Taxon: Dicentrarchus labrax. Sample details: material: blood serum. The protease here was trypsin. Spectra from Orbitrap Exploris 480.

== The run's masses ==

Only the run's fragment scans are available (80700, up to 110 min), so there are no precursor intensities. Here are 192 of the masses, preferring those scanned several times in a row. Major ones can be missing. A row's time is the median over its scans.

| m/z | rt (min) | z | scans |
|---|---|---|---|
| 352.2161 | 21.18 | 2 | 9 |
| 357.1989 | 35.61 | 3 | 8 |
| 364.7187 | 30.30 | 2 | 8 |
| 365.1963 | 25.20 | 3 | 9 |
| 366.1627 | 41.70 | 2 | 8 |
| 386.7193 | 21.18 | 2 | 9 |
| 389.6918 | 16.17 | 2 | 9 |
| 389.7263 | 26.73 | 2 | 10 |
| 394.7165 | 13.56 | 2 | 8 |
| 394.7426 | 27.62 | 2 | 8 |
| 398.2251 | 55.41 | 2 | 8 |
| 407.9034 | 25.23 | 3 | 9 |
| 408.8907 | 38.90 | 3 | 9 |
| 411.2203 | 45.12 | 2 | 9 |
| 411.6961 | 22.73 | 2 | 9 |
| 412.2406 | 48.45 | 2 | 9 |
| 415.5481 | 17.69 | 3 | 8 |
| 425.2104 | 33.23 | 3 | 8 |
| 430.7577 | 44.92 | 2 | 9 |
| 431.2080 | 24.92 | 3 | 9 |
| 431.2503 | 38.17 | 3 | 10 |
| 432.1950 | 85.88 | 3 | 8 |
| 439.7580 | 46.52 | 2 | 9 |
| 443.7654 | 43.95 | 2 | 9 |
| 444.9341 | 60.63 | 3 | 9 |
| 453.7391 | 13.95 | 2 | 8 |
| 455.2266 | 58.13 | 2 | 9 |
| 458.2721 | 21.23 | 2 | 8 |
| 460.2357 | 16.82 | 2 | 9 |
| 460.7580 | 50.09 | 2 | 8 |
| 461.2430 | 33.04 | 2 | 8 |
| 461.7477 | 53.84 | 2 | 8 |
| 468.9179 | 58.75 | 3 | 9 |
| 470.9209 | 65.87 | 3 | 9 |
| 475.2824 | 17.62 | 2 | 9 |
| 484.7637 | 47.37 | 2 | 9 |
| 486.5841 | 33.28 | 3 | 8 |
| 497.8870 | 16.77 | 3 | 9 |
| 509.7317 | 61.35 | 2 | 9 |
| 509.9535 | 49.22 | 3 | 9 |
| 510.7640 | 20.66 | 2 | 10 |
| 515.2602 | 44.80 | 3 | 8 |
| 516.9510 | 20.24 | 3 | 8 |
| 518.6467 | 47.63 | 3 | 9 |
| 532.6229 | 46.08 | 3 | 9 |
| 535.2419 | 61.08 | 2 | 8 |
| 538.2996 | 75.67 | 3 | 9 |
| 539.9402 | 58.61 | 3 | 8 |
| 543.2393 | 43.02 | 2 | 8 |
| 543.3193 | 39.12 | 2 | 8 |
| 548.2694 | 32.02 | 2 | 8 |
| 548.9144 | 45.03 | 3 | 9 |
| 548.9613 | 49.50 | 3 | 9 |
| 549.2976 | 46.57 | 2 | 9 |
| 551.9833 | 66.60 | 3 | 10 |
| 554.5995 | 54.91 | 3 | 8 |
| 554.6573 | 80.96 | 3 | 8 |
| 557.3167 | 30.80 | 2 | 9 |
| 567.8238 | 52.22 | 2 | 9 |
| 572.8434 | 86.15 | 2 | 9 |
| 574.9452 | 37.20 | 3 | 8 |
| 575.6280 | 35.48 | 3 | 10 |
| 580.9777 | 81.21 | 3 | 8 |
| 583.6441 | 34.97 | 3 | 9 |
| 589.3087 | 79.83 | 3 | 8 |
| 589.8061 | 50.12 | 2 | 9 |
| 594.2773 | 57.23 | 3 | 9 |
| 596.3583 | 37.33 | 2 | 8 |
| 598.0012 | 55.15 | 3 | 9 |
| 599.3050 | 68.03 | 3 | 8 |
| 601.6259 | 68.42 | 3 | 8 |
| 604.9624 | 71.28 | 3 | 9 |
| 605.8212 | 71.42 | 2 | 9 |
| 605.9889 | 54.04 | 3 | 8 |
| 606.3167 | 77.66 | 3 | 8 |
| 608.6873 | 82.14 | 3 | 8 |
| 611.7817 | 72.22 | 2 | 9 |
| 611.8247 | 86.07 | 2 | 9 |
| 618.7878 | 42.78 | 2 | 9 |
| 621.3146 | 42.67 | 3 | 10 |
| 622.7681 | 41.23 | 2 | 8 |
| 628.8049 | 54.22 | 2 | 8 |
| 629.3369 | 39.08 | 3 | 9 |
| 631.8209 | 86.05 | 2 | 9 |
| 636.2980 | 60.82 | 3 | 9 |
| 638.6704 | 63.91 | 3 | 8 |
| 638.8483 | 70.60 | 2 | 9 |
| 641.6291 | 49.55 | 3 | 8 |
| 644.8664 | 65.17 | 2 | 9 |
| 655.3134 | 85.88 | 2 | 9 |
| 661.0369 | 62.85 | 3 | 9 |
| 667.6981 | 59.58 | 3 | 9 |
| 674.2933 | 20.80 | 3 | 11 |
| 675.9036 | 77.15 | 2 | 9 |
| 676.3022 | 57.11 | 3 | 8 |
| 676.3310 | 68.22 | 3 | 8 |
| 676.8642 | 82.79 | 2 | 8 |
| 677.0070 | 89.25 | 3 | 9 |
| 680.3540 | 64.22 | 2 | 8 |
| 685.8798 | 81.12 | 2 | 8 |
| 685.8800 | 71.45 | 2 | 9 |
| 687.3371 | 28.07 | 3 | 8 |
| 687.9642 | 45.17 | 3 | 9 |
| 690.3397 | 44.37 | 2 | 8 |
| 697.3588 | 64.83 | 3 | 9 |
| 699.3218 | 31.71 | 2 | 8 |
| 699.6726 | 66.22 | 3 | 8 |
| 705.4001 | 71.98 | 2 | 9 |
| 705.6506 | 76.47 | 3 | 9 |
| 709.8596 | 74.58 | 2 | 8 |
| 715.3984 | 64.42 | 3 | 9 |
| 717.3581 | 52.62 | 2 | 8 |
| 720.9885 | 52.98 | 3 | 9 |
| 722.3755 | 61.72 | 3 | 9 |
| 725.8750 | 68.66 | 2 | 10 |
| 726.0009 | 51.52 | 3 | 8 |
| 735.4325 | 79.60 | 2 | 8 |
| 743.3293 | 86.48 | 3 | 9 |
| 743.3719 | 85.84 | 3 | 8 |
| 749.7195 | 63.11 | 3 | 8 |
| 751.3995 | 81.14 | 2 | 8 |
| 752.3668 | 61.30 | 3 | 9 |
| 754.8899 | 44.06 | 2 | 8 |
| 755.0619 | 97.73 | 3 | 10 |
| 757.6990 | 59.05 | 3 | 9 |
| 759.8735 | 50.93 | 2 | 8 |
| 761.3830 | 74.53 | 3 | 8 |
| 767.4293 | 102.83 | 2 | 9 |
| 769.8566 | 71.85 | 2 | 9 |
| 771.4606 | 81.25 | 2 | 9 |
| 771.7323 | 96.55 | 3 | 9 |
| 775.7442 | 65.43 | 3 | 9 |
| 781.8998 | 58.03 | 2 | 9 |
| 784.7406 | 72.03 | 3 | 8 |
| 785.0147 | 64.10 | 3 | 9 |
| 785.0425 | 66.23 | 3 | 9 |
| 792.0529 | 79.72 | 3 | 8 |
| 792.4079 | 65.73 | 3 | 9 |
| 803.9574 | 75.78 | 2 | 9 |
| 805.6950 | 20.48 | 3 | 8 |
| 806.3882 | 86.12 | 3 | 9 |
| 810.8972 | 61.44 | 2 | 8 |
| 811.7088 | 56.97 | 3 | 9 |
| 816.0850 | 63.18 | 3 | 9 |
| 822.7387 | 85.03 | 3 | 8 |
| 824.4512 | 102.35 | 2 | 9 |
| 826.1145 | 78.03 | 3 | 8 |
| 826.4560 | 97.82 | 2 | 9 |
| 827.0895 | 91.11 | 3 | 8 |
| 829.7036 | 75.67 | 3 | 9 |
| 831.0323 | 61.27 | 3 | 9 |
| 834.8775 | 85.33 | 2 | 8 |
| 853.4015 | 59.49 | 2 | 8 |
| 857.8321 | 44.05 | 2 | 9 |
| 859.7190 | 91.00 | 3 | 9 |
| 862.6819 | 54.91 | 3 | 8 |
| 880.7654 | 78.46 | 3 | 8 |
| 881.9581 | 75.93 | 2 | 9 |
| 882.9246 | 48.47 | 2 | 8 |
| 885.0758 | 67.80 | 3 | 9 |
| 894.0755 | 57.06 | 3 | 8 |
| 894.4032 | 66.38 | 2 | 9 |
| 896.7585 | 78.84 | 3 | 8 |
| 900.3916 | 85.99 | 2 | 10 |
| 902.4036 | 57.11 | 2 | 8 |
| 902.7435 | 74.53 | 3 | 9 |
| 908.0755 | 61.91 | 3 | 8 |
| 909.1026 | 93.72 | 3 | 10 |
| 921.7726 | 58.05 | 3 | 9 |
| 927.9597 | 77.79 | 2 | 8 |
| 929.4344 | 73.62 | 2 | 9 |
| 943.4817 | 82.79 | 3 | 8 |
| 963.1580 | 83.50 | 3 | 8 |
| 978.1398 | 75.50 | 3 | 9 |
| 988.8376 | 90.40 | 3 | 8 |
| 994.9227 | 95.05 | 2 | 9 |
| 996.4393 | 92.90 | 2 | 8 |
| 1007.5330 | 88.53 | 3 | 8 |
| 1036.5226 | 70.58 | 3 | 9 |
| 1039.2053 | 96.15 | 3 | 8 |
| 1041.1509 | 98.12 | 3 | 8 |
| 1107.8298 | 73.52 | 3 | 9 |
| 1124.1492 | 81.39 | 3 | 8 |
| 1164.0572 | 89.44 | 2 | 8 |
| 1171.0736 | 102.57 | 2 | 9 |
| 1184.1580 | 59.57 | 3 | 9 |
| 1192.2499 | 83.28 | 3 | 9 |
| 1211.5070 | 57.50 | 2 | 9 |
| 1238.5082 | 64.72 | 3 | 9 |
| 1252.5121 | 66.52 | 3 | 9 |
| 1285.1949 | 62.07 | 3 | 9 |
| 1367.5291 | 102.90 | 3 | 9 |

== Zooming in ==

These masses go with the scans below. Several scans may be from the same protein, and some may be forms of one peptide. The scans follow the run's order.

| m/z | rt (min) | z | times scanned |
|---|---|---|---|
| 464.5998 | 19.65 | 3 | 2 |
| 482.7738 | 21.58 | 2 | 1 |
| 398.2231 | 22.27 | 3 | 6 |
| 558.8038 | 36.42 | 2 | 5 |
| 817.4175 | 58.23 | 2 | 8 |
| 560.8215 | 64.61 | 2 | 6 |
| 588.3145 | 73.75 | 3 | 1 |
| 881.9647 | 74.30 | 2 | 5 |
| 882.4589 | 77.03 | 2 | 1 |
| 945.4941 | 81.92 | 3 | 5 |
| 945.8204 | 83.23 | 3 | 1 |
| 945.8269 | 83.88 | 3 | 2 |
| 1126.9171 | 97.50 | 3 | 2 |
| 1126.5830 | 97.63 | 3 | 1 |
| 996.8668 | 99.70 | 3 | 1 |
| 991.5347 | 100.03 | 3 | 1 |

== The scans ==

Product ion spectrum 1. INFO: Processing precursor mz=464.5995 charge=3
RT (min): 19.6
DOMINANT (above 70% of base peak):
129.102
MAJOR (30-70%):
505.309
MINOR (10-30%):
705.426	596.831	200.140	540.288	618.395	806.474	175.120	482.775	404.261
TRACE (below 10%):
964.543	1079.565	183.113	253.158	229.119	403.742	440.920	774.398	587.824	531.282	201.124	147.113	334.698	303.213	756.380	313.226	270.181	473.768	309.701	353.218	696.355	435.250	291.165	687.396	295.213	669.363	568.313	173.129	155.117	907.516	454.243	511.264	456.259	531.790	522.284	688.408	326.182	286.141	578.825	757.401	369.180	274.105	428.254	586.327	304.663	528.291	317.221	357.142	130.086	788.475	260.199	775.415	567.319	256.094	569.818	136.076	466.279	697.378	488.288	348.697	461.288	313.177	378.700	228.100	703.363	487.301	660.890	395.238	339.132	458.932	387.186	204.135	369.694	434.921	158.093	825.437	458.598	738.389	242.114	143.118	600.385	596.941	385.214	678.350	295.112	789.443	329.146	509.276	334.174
Peak labels:
175.120  y1
303.213  y2
404.261  y3
505.309  y4
253.158  y4^2+
618.395  y5
309.701  y5^2+
705.426  y6
353.218  y6^2+
806.474  y7
403.742  y7^2+
907.516  y8
964.543  y9
482.775  y9^2+
1079.565  y10
540.288  y10^2+
596.831  y11^2+
440.920  y12^3+
200.140  b2
313.226  b3
428.254  b4
586.327  b6
774.398  b8
158.093  y1-NH3
487.301  y4-H2O
488.288  y4-NH3
600.385  y5-H2O
688.408  y6-NH3
789.443  y7-NH3
473.768  y9-H2O^2+
531.282  y10-H2O^2+
587.824  y11-H2O^2+
183.113  b2-NH3
295.213  b3-H2O
568.313  b6-H2O
669.363  b7-H2O
756.380  b8-H2O
378.700  b8-H2O^2+
458.598  parent-H2O^3+
173.129  int. SL-CO
201.124  int. SL
229.119  int. LD
256.094  int. DGT-H2O
274.105  int. DGT
286.141  int. LDG
387.186  int. LDGT
458.932  parent-H2O^3+ M+1
Leading candidate: AKLDGTTSLTTKR (confidence 0.99)

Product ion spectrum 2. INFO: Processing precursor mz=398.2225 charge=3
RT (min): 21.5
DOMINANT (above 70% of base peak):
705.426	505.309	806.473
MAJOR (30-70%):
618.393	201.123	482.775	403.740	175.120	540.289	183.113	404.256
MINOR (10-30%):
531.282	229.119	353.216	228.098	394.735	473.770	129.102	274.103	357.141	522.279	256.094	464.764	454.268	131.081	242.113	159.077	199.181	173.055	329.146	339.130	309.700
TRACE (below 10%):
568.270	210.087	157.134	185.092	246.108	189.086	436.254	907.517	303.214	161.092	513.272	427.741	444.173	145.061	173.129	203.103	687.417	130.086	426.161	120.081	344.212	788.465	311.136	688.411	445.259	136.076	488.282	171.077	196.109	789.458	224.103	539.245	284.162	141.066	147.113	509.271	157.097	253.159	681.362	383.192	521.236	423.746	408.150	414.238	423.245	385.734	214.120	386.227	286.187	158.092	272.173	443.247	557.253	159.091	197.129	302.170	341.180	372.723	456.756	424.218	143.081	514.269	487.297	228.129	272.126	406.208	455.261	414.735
Compared with scan 1, the neutral mass is about 199.13 Da lighter. Recurring here: that scan's y5^2+, y6, y6^2+, y7, y7^2+, y8, y9^2+ and y10^2+. Moved by the same mass: that scan's b4 to 229.119 (b2 here).
Peak labels:
175.120  y1
303.214  y2
505.309  y4
253.159  y4^2+
618.393  y5
309.700  y5^2+
705.426  y6
353.216  y6^2+
806.473  y7
403.740  y7^2+
907.517  y8
454.268  y8^2+
482.775  y9^2+
540.289  y10^2+
229.119  b2
158.092  y1-NH3
286.187  y2-NH3
487.297  y4-H2O
488.282  y4-NH3
687.417  y6-H2O
344.212  y6-H2O^2+
788.465  y7-H2O
394.735  y7-H2O^2+
445.259  y8-H2O^2+
473.770  y9-H2O^2+
531.282  y10-H2O^2+
557.253  b6-H2O
201.123  a2
131.081  int. GT-CO
141.066  int. GT-H2O
145.061  int. DG-CO
159.077  int. GT
161.092  int. TS-CO
171.077  int. TS-H2O
173.055  int. DG
185.092  int. TT-H2O
189.086  int. TS
203.103  int. TT
256.094  int. DGT-H2O
274.103  int. DGT
284.162  int. TSL-H2O
302.170  int. TSL
Leading candidate: LDGTTSLTTKR (confidence 0.99)

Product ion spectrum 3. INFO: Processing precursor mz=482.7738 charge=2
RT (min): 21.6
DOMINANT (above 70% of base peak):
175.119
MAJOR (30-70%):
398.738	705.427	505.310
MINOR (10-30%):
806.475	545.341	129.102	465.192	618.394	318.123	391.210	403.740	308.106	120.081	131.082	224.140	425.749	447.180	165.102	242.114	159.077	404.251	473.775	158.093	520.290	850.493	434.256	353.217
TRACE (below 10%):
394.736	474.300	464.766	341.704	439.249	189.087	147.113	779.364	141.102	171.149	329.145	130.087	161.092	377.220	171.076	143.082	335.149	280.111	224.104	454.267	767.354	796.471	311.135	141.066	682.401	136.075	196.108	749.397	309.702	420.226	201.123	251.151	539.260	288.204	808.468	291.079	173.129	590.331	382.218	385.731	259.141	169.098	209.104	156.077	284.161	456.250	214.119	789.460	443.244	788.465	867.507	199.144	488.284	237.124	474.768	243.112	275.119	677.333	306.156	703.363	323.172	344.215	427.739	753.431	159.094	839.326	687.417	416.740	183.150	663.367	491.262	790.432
Against scan 2, this peptide measures about 228.11 Da lighter. The peaks in common include that scan's y4, y5, y5^2+, y6, y6^2+, y7, y7^2+ and y8^2+.
Peak labels:
175.119  y1
505.310  y4
618.394  y5
309.702  y5^2+
705.427  y6
353.217  y6^2+
806.475  y7
403.740  y7^2+
454.267  y8^2+
159.077  b2
790.432  b8
158.093  y1-NH3
488.284  y4-NH3
687.417  y6-H2O
344.215  y6-H2O^2+
788.465  y7-H2O
394.736  y7-H2O^2+
141.066  b2-H2O
242.114  b3-H2O
329.145  b4-H2O
131.082  a2
473.775  parent-H2O^2+
161.092  int. TS-CO
171.076  int. TS-H2O
173.129  int. SL-CO
189.087  int. TS
201.123  int. SL
159.094  y1-NH3 M+1
Leading candidate: GTTSLTTKR (confidence 0.99)

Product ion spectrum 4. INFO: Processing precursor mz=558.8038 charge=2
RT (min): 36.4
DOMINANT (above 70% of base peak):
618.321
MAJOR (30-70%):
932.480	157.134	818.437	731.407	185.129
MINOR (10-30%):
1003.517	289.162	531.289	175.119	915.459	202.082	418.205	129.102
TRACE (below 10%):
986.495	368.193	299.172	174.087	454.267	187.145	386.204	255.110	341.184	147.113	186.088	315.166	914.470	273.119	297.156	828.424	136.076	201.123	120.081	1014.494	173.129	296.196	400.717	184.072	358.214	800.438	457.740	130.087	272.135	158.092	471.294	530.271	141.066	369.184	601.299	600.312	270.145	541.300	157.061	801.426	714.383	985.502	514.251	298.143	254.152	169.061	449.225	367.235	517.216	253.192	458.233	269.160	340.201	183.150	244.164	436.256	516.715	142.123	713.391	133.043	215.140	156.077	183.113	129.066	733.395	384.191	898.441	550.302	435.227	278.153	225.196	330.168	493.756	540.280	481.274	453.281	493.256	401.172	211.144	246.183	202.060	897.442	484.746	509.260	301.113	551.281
Peak labels:
175.119  y1
289.162  y2
418.205  y3
531.289  y4
618.321  y5
731.407  y6
818.437  y7
932.480  y8
1003.517  y9
185.129  b2
299.172  b3
386.204  b4
158.092  y1-NH3
272.135  y2-NH3
600.312  y5-H2O
601.299  y5-NH3
713.391  y6-H2O
714.383  y6-NH3
400.717  y7-H2O^2+
914.470  y8-H2O
915.459  y8-NH3
457.740  y8-H2O^2+
458.233  y8-NH3^2+
985.502  y9-H2O
986.495  y9-NH3
493.256  y9-H2O^2+
368.193  b4-H2O
481.274  b5-H2O
157.134  a2
173.129  int. SL-CO
174.087  int. NS-CO
183.113  int. SL-H2O
184.072  int. NS-H2O
186.088  int. AN
201.123  int. SL
202.082  int. NS
255.110  int. ANS-H2O
273.119  int. ANS
297.156  int. NSL-H2O
315.166  int. NSL
330.168  int. SLE
493.756  y9-H2O^2+ M+1
Leading candidate: LANSLSLENR (confidence 0.99)

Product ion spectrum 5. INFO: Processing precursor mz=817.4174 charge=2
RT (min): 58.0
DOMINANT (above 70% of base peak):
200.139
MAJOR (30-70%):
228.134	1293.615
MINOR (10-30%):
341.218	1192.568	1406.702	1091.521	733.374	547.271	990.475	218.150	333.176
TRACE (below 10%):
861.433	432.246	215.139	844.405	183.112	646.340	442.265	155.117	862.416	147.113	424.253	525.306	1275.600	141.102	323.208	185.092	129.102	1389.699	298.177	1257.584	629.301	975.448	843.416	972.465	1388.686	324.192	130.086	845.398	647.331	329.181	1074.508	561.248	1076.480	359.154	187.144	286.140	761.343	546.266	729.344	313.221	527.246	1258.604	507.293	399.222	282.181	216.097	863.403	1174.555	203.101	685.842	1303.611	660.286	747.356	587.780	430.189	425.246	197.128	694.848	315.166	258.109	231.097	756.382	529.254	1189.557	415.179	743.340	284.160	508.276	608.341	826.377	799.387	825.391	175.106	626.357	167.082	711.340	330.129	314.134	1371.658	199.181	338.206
Peak labels:
147.113  y1
218.150  y2
333.176  y3
432.246  y4
547.271  y5
646.340  y6
733.374  y7
861.433  y8
990.475  y9
1091.521  y10
546.266  y10^2+
1192.568  y11
1293.615  y12
1406.702  y13
228.134  b2
341.218  b3
442.265  b4
129.102  y1-H2O
130.086  y1-NH3
315.166  y3-H2O
843.416  y8-H2O
844.405  y8-NH3
972.465  y9-H2O
1174.555  y11-H2O
587.780  y11-H2O^2+
1275.600  y12-H2O
1388.686  y13-H2O
694.848  y13-H2O^2+
323.208  b3-H2O
324.192  b3-NH3
424.253  b4-H2O
525.306  b5-H2O
756.382  b7-NH3
200.139  a2
313.221  a3
175.106  int. TT-CO
185.092  int. TT-H2O
187.144  int. LT-CO
197.128  int. LT-H2O
203.101  int. TT
215.139  int. LT
216.097  int. QS
231.097  int. TE
258.109  int. EQ
286.140  int. VDA
330.129  int. DVD
359.154  int. TEQ
430.189  int. QSVD
1389.699  y13-H2O M+1
Leading candidate: NILTTTEQSVDVDAK (confidence 0.99)

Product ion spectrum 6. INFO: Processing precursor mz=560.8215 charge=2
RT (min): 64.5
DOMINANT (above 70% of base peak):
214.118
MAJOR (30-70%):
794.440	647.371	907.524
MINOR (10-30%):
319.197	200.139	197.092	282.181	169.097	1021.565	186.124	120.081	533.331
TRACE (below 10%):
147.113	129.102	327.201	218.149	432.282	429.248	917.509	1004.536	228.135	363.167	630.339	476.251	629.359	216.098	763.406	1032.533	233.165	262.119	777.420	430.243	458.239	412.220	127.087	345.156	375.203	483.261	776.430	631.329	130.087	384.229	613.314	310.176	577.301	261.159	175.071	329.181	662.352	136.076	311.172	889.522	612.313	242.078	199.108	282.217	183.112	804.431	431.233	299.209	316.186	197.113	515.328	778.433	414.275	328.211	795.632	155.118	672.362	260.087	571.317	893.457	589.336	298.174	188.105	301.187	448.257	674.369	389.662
Peak labels:
147.113  y1
218.149  y2
319.197  y3
432.282  y4
533.331  y5
647.371  y6
794.440  y7
907.524  y8
1021.565  y9
214.118  b2
327.201  b3
129.102  y1-H2O
130.087  y1-NH3
200.139  y2-H2O
301.187  y3-H2O
414.275  y4-H2O
629.359  y6-H2O
630.339  y6-NH3
776.430  y7-H2O
777.420  y7-NH3
1004.536  y9-NH3
197.092  b2-NH3
310.176  b3-NH3
186.124  a2
299.209  a3
216.098  int. NT
228.135  int. NI
233.165  int. IF-CO
261.159  int. IF
262.119  int. FN
298.174  int. TLT-H2O
311.172  int. NTL-H2O
316.186  int. TLT
329.181  int. NTL
345.156  int. FNT-H2O
363.167  int. FNT
375.203  int. NIF
476.251  int. IFNT
120.081  immonium F
Leading candidate: VNIFNTLTAK (confidence 0.99)

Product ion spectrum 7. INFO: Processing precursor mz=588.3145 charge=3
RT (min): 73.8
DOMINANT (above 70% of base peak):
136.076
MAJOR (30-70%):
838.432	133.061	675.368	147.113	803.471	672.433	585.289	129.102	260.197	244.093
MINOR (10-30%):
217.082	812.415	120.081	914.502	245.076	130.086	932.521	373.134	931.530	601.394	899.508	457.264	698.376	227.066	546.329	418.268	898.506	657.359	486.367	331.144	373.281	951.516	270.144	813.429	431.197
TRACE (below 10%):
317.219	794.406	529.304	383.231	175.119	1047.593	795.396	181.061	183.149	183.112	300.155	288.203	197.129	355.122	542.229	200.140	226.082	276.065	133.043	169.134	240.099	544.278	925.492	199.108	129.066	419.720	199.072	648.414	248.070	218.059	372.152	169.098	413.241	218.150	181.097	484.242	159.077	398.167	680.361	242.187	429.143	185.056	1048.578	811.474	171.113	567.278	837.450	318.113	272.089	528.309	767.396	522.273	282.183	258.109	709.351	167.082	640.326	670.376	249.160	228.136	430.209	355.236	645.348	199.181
Peak labels:
147.113  y1
260.197  y2
317.219  y3
418.268  y4
546.329  y5
675.368  y6
838.432  y7
419.720  y7^2+
951.516  y8
199.108  b2
270.144  b3
383.231  b4
585.289  b6
698.376  b7
812.415  b8
925.492  b9
129.102  y1-H2O
130.086  y1-NH3
242.187  y2-H2O
528.309  y5-H2O
529.304  y5-NH3
657.359  y6-H2O
181.097  b2-H2O
567.278  b6-H2O
680.361  b7-H2O
794.406  b8-H2O
795.396  b8-NH3
171.113  a2
355.236  a4
670.376  a7
159.077  int. TG
169.098  int. PA
200.140  int. LN-CO
228.136  int. LN
240.099  int. EQ-H2O
258.109  int. EQ
282.183  int. PAI
484.242  int. PAISD
136.076  immonium Y
Leading candidate: TPAISDLNLYEQTGLK (confidence 0.99)
Looks chimeric with: DC[Carbamidomethyl]SYFQLIK, charge 2, m/z 587.28; its peaks: b2 276.065, y3 373.281, y5 648.414, y6 811.474, y7 898.506

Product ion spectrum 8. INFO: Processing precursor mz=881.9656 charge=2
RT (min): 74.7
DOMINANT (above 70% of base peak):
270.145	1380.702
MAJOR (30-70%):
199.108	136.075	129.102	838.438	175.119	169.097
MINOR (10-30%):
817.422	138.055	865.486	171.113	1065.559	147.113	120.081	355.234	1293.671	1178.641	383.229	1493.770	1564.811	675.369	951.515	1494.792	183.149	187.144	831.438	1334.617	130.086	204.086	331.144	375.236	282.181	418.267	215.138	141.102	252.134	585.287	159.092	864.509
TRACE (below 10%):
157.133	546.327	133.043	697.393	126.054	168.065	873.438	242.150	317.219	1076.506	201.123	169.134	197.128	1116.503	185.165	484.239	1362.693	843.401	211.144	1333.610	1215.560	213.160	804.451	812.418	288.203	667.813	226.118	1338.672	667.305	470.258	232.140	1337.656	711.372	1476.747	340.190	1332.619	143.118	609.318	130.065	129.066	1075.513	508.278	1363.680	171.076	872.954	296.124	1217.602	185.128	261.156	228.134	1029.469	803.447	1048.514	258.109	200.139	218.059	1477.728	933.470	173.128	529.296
Same neutral mass as scan 7, in a different charge state. The peaks in common include scan 7's b8, y1, y3, y4, y5, y6, y7 and y8.
Peak labels:
147.113  y1
317.219  y3
418.267  y4
546.327  y5
675.369  y6
838.438  y7
951.515  y8
1065.559  y9
1178.641  y10
1293.671  y11
1380.702  y12
1493.770  y13
1564.811  y14
831.438  y15^2+
199.108  b2
270.145  b3
383.229  b4
470.258  b5
585.287  b6
812.418  b8
1217.602  b11
129.102  y1-H2O
130.086  y1-NH3
529.296  y5-NH3
1362.693  y12-H2O
1363.680  y12-NH3
1476.747  y13-NH3
252.134  b3-H2O
171.113  a2
242.150  a3
355.234  a4
872.954  parent-H2O^2+
141.102  int. PA-CO
157.133  int. AI-CO
169.097  int. PA
173.128  int. IS-CO
185.128  int. AI
200.139  int. LN-CO
201.123  int. IS
228.134  int. LN
258.109  int. EQ
282.181  int. PAI
484.239  int. PAISD
136.075  immonium Y
Leading candidate: TPAISDLNLYEQTGLK (confidence 0.99)

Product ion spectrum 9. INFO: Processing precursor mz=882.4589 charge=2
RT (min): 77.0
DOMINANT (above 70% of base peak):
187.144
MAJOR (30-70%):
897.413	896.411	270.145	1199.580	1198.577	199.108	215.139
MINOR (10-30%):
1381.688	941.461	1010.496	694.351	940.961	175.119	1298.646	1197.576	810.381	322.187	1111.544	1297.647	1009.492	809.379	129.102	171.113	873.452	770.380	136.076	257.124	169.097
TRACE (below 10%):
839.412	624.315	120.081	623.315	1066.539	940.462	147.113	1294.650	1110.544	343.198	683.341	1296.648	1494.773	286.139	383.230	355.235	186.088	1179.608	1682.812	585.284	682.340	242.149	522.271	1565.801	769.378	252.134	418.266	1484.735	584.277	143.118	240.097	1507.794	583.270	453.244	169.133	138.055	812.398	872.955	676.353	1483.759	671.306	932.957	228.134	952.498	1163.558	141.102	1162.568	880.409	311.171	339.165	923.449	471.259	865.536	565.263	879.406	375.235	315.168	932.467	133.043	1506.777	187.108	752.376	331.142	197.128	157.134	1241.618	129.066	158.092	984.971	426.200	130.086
Against scan 7, this peptide measures about 0.98 Da heavier. The peaks in common include scan 7's b2, b3, b4, b6, y1 and y4. Shifted by that mass: scan 7's y6 to 676.353, y7 to 839.412, y8 to 952.498.
Peak labels:
147.113  y1
418.266  y4
676.353  y6
839.412  y7
952.498  y8
1066.539  y9
1294.650  y11
1381.688  y12
1494.773  y13
1565.801  y14
199.108  b2
270.145  b3
383.230  b4
585.284  b6
129.102  y1-H2O
130.086  y1-NH3
682.340  y12-H2O^2+
252.134  b3-H2O
171.113  a2
242.149  a3
355.235  a4
873.452  parent-H2O^2+
136.076  immonium Y
Leading candidate: TPAISDLNLYEQ[Deamidated]TGLK (confidence 0.98)

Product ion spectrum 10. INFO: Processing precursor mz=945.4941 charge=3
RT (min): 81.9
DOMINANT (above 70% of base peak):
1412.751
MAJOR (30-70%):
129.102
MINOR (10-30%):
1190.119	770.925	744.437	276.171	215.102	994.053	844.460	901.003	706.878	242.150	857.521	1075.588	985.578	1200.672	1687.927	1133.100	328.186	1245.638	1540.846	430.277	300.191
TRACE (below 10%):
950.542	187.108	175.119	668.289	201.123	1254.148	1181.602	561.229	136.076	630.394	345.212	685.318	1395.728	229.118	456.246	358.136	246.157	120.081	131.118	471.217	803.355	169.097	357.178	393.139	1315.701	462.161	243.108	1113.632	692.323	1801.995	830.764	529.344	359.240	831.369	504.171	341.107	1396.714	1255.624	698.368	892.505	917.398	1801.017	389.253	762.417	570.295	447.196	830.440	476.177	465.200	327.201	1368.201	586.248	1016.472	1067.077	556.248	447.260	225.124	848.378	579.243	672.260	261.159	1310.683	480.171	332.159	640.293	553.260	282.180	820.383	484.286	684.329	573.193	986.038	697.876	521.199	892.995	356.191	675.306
Peak labels:
175.119  y1
246.157  y2
359.240  y3
430.277  y4
529.344  y5
630.394  y6
744.437  y7
857.521  y8
985.578  y9
1113.632  y10
1200.672  y11
1315.701  y12
1412.751  y13
706.878  y13^2+
1540.846  y14
770.925  y14^2+
1687.927  y15
844.460  y15^2+
901.003  y16^2+
950.542  y17^2+
994.053  y18^2+
1075.588  y19^2+
1133.100  y20^2+
1190.119  y21^2+
1254.148  y22^2+
1310.683  y23^2+
1368.201  y24^2+
215.102  b2
328.186  b3
456.246  b4
570.295  b5
685.318  b6
848.378  b7
484.286  y9-H2O^2+
1395.728  y13-NH3
697.876  y13-H2O^2+
698.368  y13-NH3^2+
762.417  y14-NH3^2+
1067.077  y19-NH3^2+
1181.602  y21-NH3^2+
1245.638  y22-NH3^2+
553.260  b5-NH3
668.289  b6-NH3
917.398  b8-H2O
1016.472  b9-H2O
187.108  a2
300.191  a3
820.383  a7
201.123  int. TV
229.118  int. DL
242.150  int. LQ
243.108  int. QN
261.159  int. IF
276.171  int. FK
356.191  int. LQN
357.178  int. DLQ
358.136  int. QND
389.253  int. IFK
393.139  int. NDY
447.260  int. SVIF
465.200  int. DYSV
471.217  int. DLQN
480.171  int. NDYS
521.199  int. QNDY
120.081  immonium F
136.076  immonium Y
Leading candidate: VDLQNDYSVIFKPDSQQINTVALAR (confidence 0.99)

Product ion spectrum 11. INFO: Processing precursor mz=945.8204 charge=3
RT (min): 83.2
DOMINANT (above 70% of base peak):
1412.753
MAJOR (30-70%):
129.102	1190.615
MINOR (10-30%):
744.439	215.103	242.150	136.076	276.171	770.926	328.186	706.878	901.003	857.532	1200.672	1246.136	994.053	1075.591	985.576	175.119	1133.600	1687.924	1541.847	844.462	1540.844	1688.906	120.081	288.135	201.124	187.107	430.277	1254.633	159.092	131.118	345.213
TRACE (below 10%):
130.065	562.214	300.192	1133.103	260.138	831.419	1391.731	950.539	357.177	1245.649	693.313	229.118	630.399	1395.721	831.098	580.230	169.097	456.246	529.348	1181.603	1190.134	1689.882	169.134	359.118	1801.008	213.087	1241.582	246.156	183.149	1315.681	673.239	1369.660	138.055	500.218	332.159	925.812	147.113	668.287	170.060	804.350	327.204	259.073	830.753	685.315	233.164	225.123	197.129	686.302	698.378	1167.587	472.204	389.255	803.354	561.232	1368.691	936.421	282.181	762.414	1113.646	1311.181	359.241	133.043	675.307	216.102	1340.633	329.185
Against scan 10, this peptide measures about 0.98 Da heavier. The peaks in common include that scan's y14^2+, y15, y15^2+, y16^2+, y17^2+, y18^2+, y19^2+ and y20^2+. Shifted by that mass, divided by the ion's charge: that scan's b6 to 686.302, y21^2+ to 1190.615, y22^2+ to 1254.633, y23^2+ to 1311.181, y24^2+ to 1368.691.
Peak labels:
175.119  y1
246.156  y2
359.241  y3
430.277  y4
529.348  y5
630.399  y6
744.439  y7
857.532  y8
985.576  y9
1113.646  y10
1200.672  y11
1315.681  y12
1412.753  y13
706.878  y13^2+
1540.844  y14
770.926  y14^2+
1687.924  y15
844.462  y15^2+
1801.008  y16
901.003  y16^2+
950.539  y17^2+
994.053  y18^2+
1075.591  y19^2+
1133.103  y20^2+
1190.615  y21^2+
1254.633  y22^2+
1311.181  y23^2+
1368.691  y24^2+
215.103  b2
328.186  b3
456.246  b4
686.302  b6
1395.721  y13-NH3
762.414  y14-NH3^2+
1181.603  y21-H2O^2+
1245.649  y22-H2O^2+
1246.136  y22-NH3^2+
668.287  b6-H2O
187.107  a2
300.192  a3
201.124  int. TV
213.087  int. PD
229.118  int. DL
242.150  int. LQ
276.171  int. FK
329.185  int. INT
357.177  int. DLQ
359.118  int. QN[Deamidated]D
389.255  int. IFK
472.204  int. DLQN[Deamidated]
120.081  immonium F
136.076  immonium Y
1133.600  y20^2+ M+1
1541.847  y14 M+1
Leading candidate: VDLQN[Deamidated]DYSVIFKPDSQQINTVALAR (confidence 0.95)

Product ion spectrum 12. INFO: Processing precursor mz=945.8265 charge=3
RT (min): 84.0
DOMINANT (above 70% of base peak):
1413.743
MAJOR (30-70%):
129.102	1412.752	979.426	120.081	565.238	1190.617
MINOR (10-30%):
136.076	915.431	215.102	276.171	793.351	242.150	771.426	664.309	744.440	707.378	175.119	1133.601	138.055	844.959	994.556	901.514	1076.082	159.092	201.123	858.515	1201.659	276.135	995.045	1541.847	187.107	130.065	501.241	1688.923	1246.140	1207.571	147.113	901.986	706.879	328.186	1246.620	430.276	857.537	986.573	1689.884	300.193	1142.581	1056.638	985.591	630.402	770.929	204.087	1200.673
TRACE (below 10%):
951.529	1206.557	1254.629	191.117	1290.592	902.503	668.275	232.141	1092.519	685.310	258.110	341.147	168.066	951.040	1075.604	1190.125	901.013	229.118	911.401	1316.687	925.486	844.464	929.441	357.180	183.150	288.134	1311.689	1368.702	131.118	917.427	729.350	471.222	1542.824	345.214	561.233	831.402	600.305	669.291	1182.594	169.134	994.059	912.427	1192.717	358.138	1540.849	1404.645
The same precursor as scan 11. A modification may sit on another residue here, which would move the fragments between the two sites. The peaks in common include scan 11's y1, y4, y6, y7, y8, y21^2+, y22^2+ and y24^2+.
Peak labels:
175.119  y1
430.276  y4
630.402  y6
744.440  y7
857.537  y8
986.573  y9
1201.659  y11
1316.687  y12
1413.743  y13
707.378  y13^2+
1541.847  y14
771.426  y14^2+
1688.923  y15
844.959  y15^2+
901.514  y16^2+
951.040  y17^2+
994.556  y18^2+
1076.082  y19^2+
1133.601  y20^2+
1190.617  y21^2+
1254.629  y22^2+
1368.702  y24^2+
215.102  b2
328.186  b3
685.310  b6
1246.140  y22-NH3^2+
668.275  b6-NH3
187.107  a2
300.193  a3
357.180  int. DLQ
358.138  int. QND
471.222  int. DLQN
120.081  immonium F
136.076  immonium Y
Leading candidate: VDLQNDYSVIFKPDSQQ[Deamidated]INTVALAR (confidence 0.55); or VDLQNDYSVIFKPDSQ[Deamidated]QINTVALAR (confidence 0.35)
The peaks do not settle the modification site.

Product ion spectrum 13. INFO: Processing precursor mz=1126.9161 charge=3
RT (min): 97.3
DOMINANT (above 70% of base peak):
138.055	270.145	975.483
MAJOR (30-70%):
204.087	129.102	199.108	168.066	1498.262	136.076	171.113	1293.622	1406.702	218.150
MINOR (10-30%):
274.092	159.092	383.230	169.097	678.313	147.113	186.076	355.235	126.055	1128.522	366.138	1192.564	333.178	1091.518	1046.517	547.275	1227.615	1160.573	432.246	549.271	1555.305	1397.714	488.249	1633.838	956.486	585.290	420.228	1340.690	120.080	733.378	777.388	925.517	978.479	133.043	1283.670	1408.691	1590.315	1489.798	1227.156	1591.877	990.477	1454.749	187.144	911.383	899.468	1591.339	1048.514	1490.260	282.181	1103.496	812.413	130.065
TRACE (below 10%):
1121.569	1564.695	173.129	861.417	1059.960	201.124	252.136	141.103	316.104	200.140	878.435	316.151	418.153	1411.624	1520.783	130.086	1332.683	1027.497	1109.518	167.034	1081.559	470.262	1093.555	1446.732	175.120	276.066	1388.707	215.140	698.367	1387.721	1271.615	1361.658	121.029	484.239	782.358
Peak labels:
147.113  y1
218.150  y2
333.178  y3
432.246  y4
547.275  y5
733.378  y7
990.477  y9
1091.518  y10
1192.564  y11
1293.622  y12
1406.702  y13
1633.838  y15
1283.670  y23^2+
1340.690  y24^2+
1454.749  y26^2+
1498.262  y27^2+
1590.315  y29^2+
199.108  b2
270.145  b3
383.230  b4
470.262  b5
585.290  b6
698.367  b7
812.413  b8
1446.732  b13
129.102  y1-H2O
130.086  y1-NH3
200.140  y2-H2O
201.124  y2-NH3
316.151  y3-NH3
1388.707  y13-H2O
252.136  b3-H2O
171.113  a2
355.235  a4
282.181  int. PAI
484.239  int. PAISD
136.076  immonium Y
Leading candidate: TPAISDLNLYEQTGLKNILTTTEQSVDVDAK via the M+1 peak (confidence 0.99)

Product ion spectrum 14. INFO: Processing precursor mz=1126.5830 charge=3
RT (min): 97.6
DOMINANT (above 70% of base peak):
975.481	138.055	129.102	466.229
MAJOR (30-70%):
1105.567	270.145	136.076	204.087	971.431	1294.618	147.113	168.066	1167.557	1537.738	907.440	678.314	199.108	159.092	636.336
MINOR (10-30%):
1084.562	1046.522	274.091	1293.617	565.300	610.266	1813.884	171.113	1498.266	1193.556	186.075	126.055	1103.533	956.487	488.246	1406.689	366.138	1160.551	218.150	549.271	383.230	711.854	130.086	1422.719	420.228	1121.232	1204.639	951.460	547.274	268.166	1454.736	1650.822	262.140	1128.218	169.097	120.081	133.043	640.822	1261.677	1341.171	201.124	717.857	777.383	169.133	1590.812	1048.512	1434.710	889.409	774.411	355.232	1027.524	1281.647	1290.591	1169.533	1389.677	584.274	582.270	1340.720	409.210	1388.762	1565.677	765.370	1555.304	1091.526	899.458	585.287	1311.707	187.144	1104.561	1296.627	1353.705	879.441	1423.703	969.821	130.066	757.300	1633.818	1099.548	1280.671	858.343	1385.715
Compared with scan 7, the neutral mass is about 1614.81 Da heavier. Shared peaks include that scan's b2, b3, b4, b6 and y1.
Peak labels:
147.113  y1
218.150  y2
547.274  y5
1091.526  y10
1293.617  y12
1406.689  y13
1633.818  y15
1454.736  y26^2+
1498.266  y27^2+
199.108  b2
270.145  b3
383.230  b4
585.287  b6
129.102  y1-H2O
130.086  y1-NH3
201.124  y2-NH3
1389.677  y13-NH3
171.113  a2
355.232  a4
136.076  immonium Y
Leading candidate: TPAISDLNLYEQTGLKNILTTTEQSVDVDAK (confidence 0.90)

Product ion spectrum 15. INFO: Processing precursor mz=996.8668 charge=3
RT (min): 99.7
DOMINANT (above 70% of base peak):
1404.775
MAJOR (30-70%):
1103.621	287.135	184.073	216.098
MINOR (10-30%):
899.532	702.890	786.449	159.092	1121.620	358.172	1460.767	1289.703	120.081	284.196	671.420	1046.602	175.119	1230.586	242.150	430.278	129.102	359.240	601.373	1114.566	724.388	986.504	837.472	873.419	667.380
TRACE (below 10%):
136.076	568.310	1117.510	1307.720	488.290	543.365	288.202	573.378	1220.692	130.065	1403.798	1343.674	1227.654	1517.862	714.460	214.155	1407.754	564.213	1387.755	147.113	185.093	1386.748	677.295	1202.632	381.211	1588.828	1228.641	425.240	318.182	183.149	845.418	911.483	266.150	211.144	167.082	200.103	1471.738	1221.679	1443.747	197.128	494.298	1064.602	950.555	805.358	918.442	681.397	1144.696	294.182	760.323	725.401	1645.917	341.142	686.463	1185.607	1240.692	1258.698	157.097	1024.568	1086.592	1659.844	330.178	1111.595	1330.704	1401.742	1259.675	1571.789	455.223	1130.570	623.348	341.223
Peak labels:
147.113  y1
294.182  y2
381.211  y3
494.298  y4
724.388  y6
837.472  y7
950.555  y8
1064.602  y9
1121.620  y10
1220.692  y11
1307.720  y12
1404.775  y13
702.890  y13^2+
1517.862  y14
1645.917  y15
216.098  b2
287.135  b3
358.172  b4
455.223  b5
568.310  b6
667.380  b7
1117.510  b11
1230.586  b12
1343.674  b13
1471.738  b14
129.102  y1-H2O
1289.703  y12-H2O
1387.755  y13-NH3
1202.632  y22-NH3^2+
341.142  b4-NH3
330.178  a4
157.097  int. VG
167.082  int. PS-H2O
183.149  int. PL-CO
185.093  int. PS
200.103  int. QA
211.144  int. PL
214.155  int. IQ-CO
242.150  int. IQ
284.196  int. GLI
425.240  int. PLVD
120.081  immonium F
Leading candidate: SQAAPLVDM[Oxidation]MGLIQIPSVGNLITELSFK (confidence 0.50); or SQAAPLVDMM[Oxidation]GLIQIPSVGNLITELSFK (confidence 0.45)
The peaks do not settle the modification site.

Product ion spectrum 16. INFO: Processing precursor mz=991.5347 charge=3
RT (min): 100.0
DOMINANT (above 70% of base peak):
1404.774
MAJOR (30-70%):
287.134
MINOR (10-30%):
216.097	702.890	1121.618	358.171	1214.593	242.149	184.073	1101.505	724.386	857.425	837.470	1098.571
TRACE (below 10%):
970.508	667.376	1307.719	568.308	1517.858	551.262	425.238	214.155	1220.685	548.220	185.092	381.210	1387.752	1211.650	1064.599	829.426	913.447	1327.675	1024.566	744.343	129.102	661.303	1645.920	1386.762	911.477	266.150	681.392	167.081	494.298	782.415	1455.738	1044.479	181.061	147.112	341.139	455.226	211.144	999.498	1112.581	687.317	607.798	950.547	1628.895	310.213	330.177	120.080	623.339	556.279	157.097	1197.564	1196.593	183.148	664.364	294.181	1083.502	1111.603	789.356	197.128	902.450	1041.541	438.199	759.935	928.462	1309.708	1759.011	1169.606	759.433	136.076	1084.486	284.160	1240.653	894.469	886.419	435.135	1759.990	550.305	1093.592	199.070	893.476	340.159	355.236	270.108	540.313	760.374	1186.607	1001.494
Peak labels:
147.112  y1
294.181  y2
381.210  y3
494.298  y4
623.339  y5
724.386  y6
837.470  y7
950.547  y8
1064.599  y9
1121.618  y10
1220.685  y11
1307.719  y12
1404.774  y13
702.890  y13^2+
1517.858  y14
759.433  y14^2+
1645.920  y15
1759.011  y16
216.097  b2
287.134  b3
358.171  b4
455.226  b5
568.308  b6
667.376  b7
913.447  b9
1044.479  b10
1101.505  b11
1214.593  b12
1327.675  b13
1455.738  b14
129.102  y1-H2O
1386.762  y13-H2O
1387.752  y13-NH3
1628.895  y15-NH3
199.070  b2-NH3
270.108  b3-NH3
340.159  b4-H2O
438.199  b5-NH3
1083.502  b11-H2O
1084.486  b11-NH3
1197.564  b12-NH3
330.177  a4
540.313  a6
157.097  int. VG
167.081  int. PS-H2O
183.148  int. PL-CO
185.092  int. PS
211.144  int. PL
214.155  int. IQ-CO
242.149  int. IQ
266.150  int. PSV-H2O
284.160  int. PSV
310.213  int. PLV
355.236  int. LIQ
425.238  int. PLVD
435.135  int. DMMG
556.279  int. PLVDM
687.317  int. PLVDMM
120.080  immonium F
759.935  y14^2+ M+1
Leading candidate: SQAAPLVDMMGLIQIPSVGNLITELSFK (confidence 0.99)

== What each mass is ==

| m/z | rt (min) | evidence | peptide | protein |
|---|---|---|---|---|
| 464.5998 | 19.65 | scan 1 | AKLDGTTSLTTKR | apobb.1 |
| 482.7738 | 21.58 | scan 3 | GTTSLTTKR | apobb.1 |
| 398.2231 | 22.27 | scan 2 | LDGTTSLTTKR | apobb.1 |
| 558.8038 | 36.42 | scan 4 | LANSLSLENR | apobb.1 |
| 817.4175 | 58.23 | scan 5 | NILTTTEQSVDVDAK | apobb.1 |
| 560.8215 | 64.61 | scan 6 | VNIFNTLTAK | apobb.1 |
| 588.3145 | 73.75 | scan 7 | TPAISDLNLYEQTGLK | apobb.1 |
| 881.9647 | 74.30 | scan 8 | TPAISDLNLYEQTGLK | apobb.1 |
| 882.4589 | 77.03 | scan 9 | TPAISDLNLYEQ[Deamidated]TGLK | apobb.1 |
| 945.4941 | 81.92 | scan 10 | VDLQNDYSVIFKPDSQQINTVALAR | apobb.1 |
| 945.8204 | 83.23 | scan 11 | VDLQN[Deamidated]DYSVIFKPDSQQINTVALAR | apobb.1 |
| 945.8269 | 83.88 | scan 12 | VDLQNDYSVIFKPDSQQ[Deamidated]INTVALAR (site uncertain) | apobb.1 |
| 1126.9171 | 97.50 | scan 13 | TPAISDLNLYEQTGLKNILTTTEQSVDVDAK via the M+1 peak | apobb.1 |
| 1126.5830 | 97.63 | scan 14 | TPAISDLNLYEQTGLKNILTTTEQSVDVDAK | apobb.1 |
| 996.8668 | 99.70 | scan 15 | SQAAPLVDM[Oxidation]MGLIQIPSVGNLITELSFK (site uncertain) | apobb.1 |
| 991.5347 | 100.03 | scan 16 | SQAAPLVDMMGLIQIPSVGNLITELSFK | apobb.1 |

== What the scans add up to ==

- Scans 1, 2, 3, 4, 5, 6, 7, 8, 9, 10, 11, 12, 13, 14, 15 and 16: 10 peptides of Vitellogenin domain-containing protein (apobb.1, A0A8C4GX89). These scans cover residues 2880-2914, 2966-2996, 3002-3029, 3064-3076 and 3080-3089 of its 3807 residues.